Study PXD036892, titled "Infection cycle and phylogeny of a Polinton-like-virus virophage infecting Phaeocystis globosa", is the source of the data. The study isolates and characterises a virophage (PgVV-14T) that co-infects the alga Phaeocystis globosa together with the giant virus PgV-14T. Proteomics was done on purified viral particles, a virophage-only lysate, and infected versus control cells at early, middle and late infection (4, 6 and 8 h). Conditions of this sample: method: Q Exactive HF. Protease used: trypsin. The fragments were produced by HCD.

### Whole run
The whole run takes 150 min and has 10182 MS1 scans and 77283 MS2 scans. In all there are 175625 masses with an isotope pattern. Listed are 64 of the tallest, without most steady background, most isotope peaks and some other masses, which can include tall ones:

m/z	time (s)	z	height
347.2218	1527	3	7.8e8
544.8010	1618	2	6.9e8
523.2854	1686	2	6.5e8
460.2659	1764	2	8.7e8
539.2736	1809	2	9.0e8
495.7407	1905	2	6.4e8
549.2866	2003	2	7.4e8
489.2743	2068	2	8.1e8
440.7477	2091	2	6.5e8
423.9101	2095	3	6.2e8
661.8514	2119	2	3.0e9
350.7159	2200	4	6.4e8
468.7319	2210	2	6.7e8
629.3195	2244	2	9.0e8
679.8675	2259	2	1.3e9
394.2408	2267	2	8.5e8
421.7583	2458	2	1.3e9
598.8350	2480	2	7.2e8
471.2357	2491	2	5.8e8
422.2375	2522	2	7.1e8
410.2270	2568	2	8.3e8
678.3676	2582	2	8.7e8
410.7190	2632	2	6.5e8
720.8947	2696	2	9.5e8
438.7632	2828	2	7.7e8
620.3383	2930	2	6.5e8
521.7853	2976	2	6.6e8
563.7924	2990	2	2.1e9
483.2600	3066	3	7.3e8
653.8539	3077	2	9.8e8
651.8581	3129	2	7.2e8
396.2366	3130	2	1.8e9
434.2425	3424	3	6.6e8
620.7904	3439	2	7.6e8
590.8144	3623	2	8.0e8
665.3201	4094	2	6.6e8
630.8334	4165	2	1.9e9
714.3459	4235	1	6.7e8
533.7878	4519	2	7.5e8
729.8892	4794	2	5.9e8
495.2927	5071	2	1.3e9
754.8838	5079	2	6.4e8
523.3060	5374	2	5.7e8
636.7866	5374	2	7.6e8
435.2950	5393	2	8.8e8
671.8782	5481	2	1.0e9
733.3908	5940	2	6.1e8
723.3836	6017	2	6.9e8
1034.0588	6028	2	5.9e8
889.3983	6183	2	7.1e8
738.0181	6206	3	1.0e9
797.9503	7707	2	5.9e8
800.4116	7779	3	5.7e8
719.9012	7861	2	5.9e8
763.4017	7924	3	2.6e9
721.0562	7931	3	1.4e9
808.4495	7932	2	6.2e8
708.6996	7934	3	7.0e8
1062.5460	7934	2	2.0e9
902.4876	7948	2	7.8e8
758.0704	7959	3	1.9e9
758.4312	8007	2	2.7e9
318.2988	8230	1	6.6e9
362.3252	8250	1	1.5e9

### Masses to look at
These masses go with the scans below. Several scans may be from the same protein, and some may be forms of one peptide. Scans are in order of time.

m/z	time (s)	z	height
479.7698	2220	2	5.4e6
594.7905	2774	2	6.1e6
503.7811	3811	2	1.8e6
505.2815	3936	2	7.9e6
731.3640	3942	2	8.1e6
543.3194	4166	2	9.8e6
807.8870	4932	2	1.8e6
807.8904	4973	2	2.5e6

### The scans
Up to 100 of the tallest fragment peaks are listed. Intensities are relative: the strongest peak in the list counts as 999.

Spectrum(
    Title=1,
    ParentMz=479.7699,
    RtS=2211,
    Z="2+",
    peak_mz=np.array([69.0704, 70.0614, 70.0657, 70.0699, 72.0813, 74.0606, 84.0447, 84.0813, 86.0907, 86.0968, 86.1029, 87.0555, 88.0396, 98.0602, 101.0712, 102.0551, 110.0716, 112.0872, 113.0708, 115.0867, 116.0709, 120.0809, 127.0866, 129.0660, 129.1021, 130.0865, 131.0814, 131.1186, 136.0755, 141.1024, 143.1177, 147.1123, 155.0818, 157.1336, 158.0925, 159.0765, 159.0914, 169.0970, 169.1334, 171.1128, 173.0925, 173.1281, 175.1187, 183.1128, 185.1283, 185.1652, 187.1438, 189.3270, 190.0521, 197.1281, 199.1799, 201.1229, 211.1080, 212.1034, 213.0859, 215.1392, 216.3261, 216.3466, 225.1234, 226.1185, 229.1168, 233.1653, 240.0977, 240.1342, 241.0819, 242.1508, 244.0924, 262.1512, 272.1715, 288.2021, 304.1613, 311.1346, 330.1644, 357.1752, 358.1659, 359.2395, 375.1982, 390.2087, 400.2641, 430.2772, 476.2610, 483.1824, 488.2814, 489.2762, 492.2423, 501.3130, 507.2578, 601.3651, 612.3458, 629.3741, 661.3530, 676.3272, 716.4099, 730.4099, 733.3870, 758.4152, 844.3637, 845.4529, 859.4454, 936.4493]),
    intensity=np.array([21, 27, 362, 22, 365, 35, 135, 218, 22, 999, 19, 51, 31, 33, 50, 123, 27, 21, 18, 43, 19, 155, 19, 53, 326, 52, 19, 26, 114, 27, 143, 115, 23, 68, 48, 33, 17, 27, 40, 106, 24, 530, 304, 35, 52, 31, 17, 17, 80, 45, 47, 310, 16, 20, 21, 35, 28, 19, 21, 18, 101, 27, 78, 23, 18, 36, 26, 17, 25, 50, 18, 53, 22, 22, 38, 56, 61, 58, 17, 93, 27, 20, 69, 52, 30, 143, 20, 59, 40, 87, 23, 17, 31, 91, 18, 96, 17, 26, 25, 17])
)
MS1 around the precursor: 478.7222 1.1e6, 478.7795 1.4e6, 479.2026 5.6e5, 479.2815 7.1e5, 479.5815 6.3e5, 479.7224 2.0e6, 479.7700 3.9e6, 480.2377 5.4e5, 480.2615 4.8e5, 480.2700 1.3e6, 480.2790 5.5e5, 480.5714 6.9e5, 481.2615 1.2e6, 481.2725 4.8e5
Rank 1: TVEQAAALR
How sure: 99%
Protein: Uncharacterized protein (PANT1444_LOCUS13230, A0A7S0EV94, Phaeocystis antarctica)
Ion assignments:
- y(1), 175.1187
- y(2), 288.2021
- y(3), 359.2395
- y(4), 430.2772
- y(5), 501.3130
- y(6), 629.3741
- y(7), 758.4152
- b(2), 201.1229
- b(3), 330.1644
- y(1)-17, 158.0925
- y(6)-17, 612.3458
- b(2)-18, 183.1128
- a(1), 74.0606
- a(2), 173.1281
- int. AL-28, 157.1336
- int. AL, 185.1283
- int. VE-18, 211.1080
- int. VE, 229.1168
- int. VEQ, 357.1752
- imm(V), 72.0813
- imm(E-18), 84.0447
- imm(L/I), 86.0968
- imm(Q), 101.0712
- imm(E), 102.0551
- imm(R-17), 112.0872

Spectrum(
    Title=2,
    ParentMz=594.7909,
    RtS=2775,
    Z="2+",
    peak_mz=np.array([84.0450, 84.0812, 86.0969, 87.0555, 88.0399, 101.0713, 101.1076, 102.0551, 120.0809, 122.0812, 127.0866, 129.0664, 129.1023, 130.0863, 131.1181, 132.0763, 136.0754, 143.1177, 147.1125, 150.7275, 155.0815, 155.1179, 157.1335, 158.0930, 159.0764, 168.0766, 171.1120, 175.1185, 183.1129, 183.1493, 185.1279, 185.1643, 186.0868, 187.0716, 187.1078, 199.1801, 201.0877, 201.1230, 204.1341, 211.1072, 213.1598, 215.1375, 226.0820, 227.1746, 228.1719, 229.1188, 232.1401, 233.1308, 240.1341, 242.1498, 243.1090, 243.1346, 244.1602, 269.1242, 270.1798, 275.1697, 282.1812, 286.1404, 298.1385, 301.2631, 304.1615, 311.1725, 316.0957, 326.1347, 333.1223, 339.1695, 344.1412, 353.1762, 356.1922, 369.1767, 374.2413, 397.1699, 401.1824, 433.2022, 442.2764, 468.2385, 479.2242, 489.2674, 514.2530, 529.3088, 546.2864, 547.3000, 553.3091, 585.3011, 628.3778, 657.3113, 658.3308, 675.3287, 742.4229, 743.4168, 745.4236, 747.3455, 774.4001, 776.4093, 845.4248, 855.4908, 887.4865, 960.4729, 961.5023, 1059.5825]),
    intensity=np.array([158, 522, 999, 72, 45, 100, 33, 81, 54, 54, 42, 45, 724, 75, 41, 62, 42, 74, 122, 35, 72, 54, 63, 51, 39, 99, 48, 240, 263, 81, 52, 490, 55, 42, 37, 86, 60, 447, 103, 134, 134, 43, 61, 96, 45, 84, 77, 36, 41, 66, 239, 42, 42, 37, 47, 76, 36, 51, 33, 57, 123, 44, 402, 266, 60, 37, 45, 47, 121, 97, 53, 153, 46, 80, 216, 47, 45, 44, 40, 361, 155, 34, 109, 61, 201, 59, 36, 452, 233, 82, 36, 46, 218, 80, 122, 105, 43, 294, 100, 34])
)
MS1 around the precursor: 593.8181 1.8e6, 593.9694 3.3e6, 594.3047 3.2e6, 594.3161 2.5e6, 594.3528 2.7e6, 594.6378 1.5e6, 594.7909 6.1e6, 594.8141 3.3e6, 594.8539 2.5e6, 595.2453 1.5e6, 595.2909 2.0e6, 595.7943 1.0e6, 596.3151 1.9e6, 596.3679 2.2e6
Rank 1: EVDAVELEER
How sure: 99%
Protein: 2-oxoglutarate dehydrogenase, mitochondrial (PANT1444_LOCUS13180, A0A7S0HQJ4, Phaeocystis antarctica)
Ion assignments:
- y(1), 175.1185
- y(2), 304.1615
- y(3), 433.2022
- y(4), 546.2864
- y(5), 675.3287
- y(6), 774.4001
- y(7), 845.4248
- y(8), 960.4729
- b(2), 229.1188
- b(3), 344.1412
- b(5), 514.2530
- y(1)-17, 158.0930
- y(5)-18, 657.3113
- b(2)-18, 211.1072
- b(3)-18, 326.1347
- b(4)-18, 397.1699
- a(1), 102.0551
- a(2), 201.1230
- int. VDA, 286.1404
- imm(E-18), 84.0450
- imm(L/I), 86.0969
- imm(D), 88.0399

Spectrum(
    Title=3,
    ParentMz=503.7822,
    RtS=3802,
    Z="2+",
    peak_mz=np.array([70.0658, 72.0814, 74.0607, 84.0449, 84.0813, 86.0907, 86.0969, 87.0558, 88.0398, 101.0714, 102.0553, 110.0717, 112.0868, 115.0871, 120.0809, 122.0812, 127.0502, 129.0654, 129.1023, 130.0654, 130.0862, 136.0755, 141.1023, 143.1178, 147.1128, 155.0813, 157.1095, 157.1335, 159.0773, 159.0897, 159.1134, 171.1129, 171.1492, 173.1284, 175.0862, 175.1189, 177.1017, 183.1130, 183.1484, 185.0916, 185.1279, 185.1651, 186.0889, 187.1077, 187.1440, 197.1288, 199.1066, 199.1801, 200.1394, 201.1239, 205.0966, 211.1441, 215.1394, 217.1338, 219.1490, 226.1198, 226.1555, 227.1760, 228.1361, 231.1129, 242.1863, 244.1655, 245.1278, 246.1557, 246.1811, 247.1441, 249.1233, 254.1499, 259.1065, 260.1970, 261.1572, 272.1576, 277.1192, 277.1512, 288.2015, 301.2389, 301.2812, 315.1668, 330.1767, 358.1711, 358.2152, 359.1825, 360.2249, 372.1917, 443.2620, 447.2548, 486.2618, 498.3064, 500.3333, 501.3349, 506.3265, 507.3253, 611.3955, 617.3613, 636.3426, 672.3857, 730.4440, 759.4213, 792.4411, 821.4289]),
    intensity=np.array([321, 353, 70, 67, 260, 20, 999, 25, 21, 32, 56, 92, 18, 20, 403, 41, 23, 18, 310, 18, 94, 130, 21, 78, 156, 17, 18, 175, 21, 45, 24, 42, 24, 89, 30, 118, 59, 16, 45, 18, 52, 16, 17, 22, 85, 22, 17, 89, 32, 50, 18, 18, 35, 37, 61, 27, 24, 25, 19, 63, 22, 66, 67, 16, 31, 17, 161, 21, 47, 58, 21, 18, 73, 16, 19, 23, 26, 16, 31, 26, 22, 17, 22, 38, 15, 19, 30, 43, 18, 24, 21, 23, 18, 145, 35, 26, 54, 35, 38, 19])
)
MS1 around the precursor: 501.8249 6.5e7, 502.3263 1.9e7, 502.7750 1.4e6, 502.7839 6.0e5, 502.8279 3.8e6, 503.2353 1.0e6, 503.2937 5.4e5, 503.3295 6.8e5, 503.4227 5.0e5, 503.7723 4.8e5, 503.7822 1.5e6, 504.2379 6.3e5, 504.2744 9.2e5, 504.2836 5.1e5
Rank 1: EFLIGSGGVK
How sure: 80%
Could also be: other 20%
Protein: 2-oxoglutarate dehydrogenase, mitochondrial (PANT1444_LOCUS13180, A0A7S0HQJ4, Phaeocystis antarctica), if the peptide is right
Ion assignments:
- y(1), 147.1128
- y(2), 246.1811
- y(4), 360.2249
- y(5), 447.2548
- y(7), 617.3613
- y(8), 730.4440
- b(2), 277.1192
- y(1)-18, 129.1023
- y(1)-17, 130.0862
- y(6)-18, 486.2618
- b(2)-18, 259.1065
- b(3)-18, 372.1917
- a(1), 102.0553
- a(2), 249.1233
- int. IG-28, 143.1178
- int. IG, 171.1129
- int. LI-28, 199.1801
- int. LI, 227.1760
- int. FL, 261.1572
- int. IGSG, 315.1668
- imm(V), 72.0814
- imm(E-18), 84.0449
- imm(K-17), 84.0813
- imm(L/I), 86.0969
- imm(F), 120.0809

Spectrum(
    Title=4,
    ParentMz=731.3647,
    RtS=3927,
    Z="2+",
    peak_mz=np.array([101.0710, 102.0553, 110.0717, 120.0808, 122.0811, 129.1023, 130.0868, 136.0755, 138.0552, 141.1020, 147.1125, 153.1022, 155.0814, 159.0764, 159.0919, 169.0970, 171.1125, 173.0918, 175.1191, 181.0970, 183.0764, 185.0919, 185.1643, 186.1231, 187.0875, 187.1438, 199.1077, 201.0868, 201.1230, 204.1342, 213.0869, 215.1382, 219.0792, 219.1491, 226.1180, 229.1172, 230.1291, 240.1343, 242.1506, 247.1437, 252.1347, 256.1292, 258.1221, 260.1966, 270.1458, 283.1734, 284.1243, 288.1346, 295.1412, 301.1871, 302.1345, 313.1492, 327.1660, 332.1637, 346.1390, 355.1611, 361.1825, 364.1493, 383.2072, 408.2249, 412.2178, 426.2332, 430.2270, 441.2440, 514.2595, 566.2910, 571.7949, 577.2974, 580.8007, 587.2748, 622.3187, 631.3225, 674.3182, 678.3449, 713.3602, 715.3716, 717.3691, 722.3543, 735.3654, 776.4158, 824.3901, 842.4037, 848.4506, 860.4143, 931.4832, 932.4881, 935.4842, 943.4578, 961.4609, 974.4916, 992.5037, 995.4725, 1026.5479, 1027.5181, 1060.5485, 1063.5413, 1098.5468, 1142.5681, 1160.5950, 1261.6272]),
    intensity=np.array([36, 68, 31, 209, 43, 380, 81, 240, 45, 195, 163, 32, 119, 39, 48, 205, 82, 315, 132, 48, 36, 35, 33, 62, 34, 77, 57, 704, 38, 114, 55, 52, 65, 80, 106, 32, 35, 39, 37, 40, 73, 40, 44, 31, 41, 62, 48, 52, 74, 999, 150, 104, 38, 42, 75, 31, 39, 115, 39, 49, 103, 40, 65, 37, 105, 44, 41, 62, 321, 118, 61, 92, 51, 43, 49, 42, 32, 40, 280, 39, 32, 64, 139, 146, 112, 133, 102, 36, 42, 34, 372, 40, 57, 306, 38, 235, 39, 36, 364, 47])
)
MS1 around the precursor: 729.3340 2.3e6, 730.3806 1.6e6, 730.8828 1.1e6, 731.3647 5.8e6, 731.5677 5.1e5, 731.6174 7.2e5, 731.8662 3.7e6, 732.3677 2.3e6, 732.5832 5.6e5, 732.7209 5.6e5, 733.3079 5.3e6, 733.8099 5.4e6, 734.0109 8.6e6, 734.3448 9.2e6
Rank 1: AETPAGSLGTFEPGK
How sure: 99%
Protein: Peptidyl-prolyl cis-trans isomerase (PANT1444_LOCUS22091, A0A7S0NGH1, Phaeocystis antarctica)
Ion assignments:
- y(1), 147.1125
- y(2), 204.1342
- y(3), 301.1871
- y(4), 430.2270
- y(5), 577.2974
- y(6), 678.3449
- y(7), 735.3654
- y(8), 848.4506
- y(9), 935.4842
- y(10), 992.5037
- y(11), 1063.5413
- y(12), 1160.5950
- y(12)^2, 580.8007
- y(13)^2, 631.3225
- b(2), 201.0868
- b(3), 302.1345
- y(1)-18, 129.1023
- y(1)-17, 130.0868
- y(2)-18, 186.1231
- y(4)-18, 412.2178
- y(10)-18, 974.4916
- y(12)-18^2, 571.7949
- y(13)-18^2, 622.3187
- b(2)-18, 183.0764
- b(3)-18, 284.1243
- a(2), 173.0918
- precursor-18^2, 722.3543
- int. PA-28, 141.1020
- int. PG, 155.0814
- int. GT, 159.0764
- int. PA, 169.0970
- int. LG, 171.1125
- int. TP-18, 181.0970
- int. TP, 199.1077
- int. SL, 201.1230
- int. PAG, 226.1180
- int. TPA-18, 252.1347
- int. TPA, 270.1458
- int. PAGS, 313.1492
- int. TPAG, 327.1660
- int. PAGSL, 426.2332
- imm(E), 102.0553
- imm(F), 120.0808

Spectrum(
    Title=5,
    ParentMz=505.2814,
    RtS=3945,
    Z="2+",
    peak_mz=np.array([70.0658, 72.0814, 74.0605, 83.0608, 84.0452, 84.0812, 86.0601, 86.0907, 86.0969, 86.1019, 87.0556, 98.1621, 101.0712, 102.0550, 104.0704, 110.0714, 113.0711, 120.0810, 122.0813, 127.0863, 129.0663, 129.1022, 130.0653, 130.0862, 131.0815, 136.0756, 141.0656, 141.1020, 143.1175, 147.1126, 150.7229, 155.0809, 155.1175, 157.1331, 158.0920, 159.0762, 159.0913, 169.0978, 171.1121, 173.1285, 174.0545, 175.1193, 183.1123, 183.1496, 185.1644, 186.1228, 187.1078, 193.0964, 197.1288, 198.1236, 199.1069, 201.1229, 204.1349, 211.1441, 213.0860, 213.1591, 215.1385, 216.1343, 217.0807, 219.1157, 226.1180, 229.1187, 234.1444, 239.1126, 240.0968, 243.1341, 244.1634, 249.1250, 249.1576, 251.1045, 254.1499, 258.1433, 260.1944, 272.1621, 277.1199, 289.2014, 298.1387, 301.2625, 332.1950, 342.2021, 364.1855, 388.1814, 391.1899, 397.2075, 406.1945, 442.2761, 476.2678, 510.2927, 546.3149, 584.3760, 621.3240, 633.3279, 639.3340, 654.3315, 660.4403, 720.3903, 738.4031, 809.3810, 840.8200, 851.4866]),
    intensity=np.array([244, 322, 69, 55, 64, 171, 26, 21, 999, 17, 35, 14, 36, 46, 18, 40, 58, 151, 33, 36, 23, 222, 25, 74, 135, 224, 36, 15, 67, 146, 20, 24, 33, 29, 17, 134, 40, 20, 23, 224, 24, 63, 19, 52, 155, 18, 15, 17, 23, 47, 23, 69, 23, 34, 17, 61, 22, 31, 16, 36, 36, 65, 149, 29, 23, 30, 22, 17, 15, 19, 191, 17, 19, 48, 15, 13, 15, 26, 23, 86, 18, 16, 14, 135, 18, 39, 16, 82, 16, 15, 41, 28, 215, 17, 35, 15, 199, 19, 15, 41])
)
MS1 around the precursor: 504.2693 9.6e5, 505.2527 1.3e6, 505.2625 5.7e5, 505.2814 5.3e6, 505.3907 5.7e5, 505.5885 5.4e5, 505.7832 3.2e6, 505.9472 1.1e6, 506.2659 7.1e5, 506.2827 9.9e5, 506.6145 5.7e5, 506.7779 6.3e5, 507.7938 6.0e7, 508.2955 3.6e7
Rank 1: ASLVELYSK
How sure: 99%
Protein: Uncharacterized protein (PANT1444_LOCUS13230, A0A7S0EV94, Phaeocystis antarctica)
Ion assignments:
- y(1), 147.1126
- y(2), 234.1444
- y(3), 397.2075
- y(4), 510.2927
- y(5), 639.3340
- y(6), 738.4031
- y(7), 851.4866
- b(2), 159.0762
- b(3), 272.1621
- y(1)-18, 129.1022
- y(1)-17, 130.0862
- y(2)-18, 216.1343
- y(5)-18, 621.3240
- y(6)-18, 720.3903
- b(2)-18, 141.0656
- b(3)-18, 254.1499
- a(2), 131.0815
- a(3), 244.1634
- int. SL-28, 173.1285
- int. SL-18, 183.1123
- int. LV-28, 185.1644
- int. SL, 201.1229
- int. LV, 213.1591
- int. EL-28, 215.1385
- int. VE, 229.1187
- int. EL, 243.1341
- int. YS, 251.1045
- int. LVE, 342.2021
- int. LYS, 364.1855
- int. ELY, 406.1945
- imm(V), 72.0814
- imm(E-18), 84.0452
- imm(K-17), 84.0812
- imm(L/I), 86.0969
- imm(E), 102.0550
- imm(Y), 136.0756

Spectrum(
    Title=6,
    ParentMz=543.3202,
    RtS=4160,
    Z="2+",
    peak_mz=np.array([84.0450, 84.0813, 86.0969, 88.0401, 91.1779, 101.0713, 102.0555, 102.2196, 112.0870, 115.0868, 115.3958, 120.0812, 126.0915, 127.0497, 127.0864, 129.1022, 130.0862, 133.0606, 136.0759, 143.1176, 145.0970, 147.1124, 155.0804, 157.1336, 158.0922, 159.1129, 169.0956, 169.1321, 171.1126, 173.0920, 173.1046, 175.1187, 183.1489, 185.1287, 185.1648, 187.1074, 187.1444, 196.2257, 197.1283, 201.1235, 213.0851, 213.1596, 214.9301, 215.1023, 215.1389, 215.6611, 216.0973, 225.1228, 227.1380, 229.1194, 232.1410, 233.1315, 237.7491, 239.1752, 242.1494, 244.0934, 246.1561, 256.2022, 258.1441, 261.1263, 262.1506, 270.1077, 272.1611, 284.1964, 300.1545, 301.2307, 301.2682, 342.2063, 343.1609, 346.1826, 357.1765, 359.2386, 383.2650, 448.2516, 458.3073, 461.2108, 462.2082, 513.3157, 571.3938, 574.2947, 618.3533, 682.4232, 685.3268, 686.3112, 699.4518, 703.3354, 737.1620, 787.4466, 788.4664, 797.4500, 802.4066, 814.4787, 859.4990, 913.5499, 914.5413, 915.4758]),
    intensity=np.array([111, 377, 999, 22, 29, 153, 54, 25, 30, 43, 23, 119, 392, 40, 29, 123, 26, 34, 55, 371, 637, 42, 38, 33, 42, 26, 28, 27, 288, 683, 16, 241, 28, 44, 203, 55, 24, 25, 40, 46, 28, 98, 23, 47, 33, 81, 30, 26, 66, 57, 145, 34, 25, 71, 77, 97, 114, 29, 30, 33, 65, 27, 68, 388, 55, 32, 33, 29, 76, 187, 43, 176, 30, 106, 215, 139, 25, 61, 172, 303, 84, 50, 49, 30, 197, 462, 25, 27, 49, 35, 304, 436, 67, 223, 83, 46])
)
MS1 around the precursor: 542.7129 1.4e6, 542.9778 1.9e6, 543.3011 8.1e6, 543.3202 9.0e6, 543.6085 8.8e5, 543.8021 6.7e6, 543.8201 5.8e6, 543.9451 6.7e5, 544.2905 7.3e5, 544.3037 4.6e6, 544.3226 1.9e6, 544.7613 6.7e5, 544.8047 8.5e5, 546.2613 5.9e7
Rank 1: TAVDQLVLAR
How sure: 99%
Protein: Uncharacterized protein (PANT1444_LOCUS13230, A0A7S0EV94, Phaeocystis antarctica)
Ion assignments:
- y(1), 175.1187
- y(2), 246.1561
- y(3), 359.2386
- y(4), 458.3073
- y(5), 571.3938
- y(6), 699.4518
- y(7), 814.4787
- y(8), 913.5499
- b(2), 173.0920
- b(3), 272.1611
- y(1)-17, 158.0922
- y(6)-17, 682.4232
- y(7)-17, 797.4500
- b(2)-18, 155.0804
- a(2), 145.0970
- int. VLA, 284.1964
- int. VDQ, 343.1609
- int. DQL, 357.1765
- imm(Q-17), 84.0450
- imm(L/I), 86.0969
- imm(D), 88.0401
- imm(Q), 101.0713
- imm(R-17), 112.0870

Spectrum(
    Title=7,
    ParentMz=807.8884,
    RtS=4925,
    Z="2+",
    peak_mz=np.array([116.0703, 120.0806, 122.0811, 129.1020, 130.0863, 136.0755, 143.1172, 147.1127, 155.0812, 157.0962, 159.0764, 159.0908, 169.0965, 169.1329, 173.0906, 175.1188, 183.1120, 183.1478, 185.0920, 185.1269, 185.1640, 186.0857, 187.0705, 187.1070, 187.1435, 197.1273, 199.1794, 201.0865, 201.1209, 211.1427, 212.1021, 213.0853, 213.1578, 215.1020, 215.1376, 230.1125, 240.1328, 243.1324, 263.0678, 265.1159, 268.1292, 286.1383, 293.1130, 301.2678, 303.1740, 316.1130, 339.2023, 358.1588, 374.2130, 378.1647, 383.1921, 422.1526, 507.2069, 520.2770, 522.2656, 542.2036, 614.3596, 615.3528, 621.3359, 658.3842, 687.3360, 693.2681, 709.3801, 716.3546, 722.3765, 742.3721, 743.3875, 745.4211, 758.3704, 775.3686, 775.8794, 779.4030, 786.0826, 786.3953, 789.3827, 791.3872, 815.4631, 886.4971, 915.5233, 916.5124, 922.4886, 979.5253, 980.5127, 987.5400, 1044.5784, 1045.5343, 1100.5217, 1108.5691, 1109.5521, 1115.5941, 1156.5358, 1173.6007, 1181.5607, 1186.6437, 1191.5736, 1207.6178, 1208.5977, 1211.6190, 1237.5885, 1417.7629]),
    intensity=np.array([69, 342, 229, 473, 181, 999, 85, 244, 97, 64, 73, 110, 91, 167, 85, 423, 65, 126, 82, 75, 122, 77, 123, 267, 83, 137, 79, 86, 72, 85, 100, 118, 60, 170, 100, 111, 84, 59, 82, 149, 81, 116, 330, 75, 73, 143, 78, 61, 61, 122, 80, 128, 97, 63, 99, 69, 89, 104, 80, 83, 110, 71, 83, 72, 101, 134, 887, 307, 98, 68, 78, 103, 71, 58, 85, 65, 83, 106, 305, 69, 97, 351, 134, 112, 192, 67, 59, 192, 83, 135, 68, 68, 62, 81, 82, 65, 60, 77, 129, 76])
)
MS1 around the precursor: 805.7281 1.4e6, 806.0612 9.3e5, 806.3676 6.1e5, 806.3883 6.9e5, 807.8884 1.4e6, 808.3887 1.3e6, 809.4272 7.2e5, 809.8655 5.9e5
Rank 1: DVYEEGISTVM[Oxidation]TVR
How sure: 99%
Protein: Suppressor of forked domain-containing protein (PANT1444_LOCUS17322, A0A7S0HW82, Phaeocystis antarctica)
Ion assignments:
- y(1), 175.1188
- y(4), 522.2656
- y(5), 621.3359
- y(6), 722.3765
- y(8), 922.4886
- y(9), 979.5253
- y(10), 1108.5691
- y(11), 1237.5885
- b(2), 215.1020
- b(3), 378.1647
- b(4), 507.2069
- b(6), 693.2681
- y(6)-64, 658.3842
- y(7)-64, 745.4211
- y(9)-64, 915.5233
- y(11)-64, 1173.6007
- a(2), 187.1070
- int. EEG, 316.1130
- int. YEE, 422.1526
- imm(Y), 136.0755

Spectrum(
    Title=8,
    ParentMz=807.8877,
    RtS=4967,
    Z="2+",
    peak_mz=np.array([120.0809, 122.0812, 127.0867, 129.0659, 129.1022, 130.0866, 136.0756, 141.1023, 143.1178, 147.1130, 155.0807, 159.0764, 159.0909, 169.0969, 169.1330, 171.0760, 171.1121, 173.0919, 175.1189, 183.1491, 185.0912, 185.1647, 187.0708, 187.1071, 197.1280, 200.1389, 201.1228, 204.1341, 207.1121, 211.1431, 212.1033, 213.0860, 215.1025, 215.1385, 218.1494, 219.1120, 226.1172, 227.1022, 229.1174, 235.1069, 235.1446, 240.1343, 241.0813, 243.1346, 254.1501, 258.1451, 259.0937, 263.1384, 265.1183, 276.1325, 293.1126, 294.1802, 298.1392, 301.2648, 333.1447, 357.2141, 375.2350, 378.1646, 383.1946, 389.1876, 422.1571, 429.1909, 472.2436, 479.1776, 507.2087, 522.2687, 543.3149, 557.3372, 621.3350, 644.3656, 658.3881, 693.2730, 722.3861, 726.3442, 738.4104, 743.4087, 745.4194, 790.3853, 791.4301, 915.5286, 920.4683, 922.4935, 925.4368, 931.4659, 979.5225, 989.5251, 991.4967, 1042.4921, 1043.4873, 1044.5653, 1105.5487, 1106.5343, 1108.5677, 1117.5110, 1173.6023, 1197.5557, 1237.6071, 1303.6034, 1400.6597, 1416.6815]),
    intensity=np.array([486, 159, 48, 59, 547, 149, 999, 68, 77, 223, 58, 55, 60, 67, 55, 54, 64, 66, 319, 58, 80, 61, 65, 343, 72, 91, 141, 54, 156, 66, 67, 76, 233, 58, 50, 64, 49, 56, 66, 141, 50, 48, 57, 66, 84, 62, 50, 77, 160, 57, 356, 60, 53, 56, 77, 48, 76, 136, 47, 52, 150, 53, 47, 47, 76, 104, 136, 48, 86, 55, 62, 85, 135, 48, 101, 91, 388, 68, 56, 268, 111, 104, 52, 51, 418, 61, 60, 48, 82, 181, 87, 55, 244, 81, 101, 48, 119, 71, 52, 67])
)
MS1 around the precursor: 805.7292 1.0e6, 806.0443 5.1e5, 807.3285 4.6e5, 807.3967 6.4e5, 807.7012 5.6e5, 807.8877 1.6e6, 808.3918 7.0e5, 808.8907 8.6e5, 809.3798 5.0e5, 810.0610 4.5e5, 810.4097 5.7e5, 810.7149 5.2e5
Same precursor as scan 7. Shared peaks include that scan's y(1), y(4), y(5), y(6), y(8), y(9), y(10) and y(11).
Rank 1: DVYEEGISTVM[Oxidation]TVR
How sure: 99%
Protein: Suppressor of forked domain-containing protein (PANT1444_LOCUS17322, A0A7S0HW82, Phaeocystis antarctica)
Ion assignments:
- y(1), 175.1189
- y(3), 375.2350
- y(4), 522.2687
- y(5), 621.3350
- y(6), 722.3861
- y(8), 922.4935
- y(9), 979.5225
- y(10), 1108.5677
- y(11), 1237.6071
- y(12), 1400.6597
- b(2), 215.1025
- b(3), 378.1646
- b(4), 507.2087
- b(6), 693.2730
- y(5)-64, 557.3372
- y(6)-64, 658.3881
- y(7)-64, 745.4194
- y(9)-64, 915.5286
- y(10)-64, 1044.5653
- y(11)-64, 1173.6023
- a(2), 187.1071
- int. GIS-18, 240.1343
- int. GIS, 258.1451
- int. YEE, 422.1571
- int. YEEG, 479.1776
- imm(Y), 136.0756

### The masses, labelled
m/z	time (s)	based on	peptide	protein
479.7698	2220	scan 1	TVEQAAALR	Uncharacterized protein (A0A7S0EV94)
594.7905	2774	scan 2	EVDAVELEER	2-oxoglutarate dehydrogenase, mitochondrial (A0A7S0HQJ4)
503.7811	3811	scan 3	EFLIGSGGVK (uncertain)	2-oxoglutarate dehydrogenase, mitochondrial (A0A7S0HQJ4), if the peptide is right
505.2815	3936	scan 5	ASLVELYSK	Uncharacterized protein (A0A7S0EV94)
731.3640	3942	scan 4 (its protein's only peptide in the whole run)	AETPAGSLGTFEPGK	Peptidyl-prolyl cis-trans isomerase (A0A7S0NGH1) (rests on one peptide)
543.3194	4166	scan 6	TAVDQLVLAR	Uncharacterized protein (A0A7S0EV94)
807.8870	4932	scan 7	DVYEEGISTVM[Oxidation]TVR	Suppressor of forked domain-containing protein (A0A7S0HW82)
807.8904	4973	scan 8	DVYEEGISTVM[Oxidation]TVR	Suppressor of forked domain-containing protein (A0A7S0HW82)

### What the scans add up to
- Scans 1, 5 and 6: 3 peptides of Uncharacterized protein (PANT1444_LOCUS13230, A0A7S0EV94, Phaeocystis antarctica). These scans cover residues 158-166 and 174-192 of its 236 residues.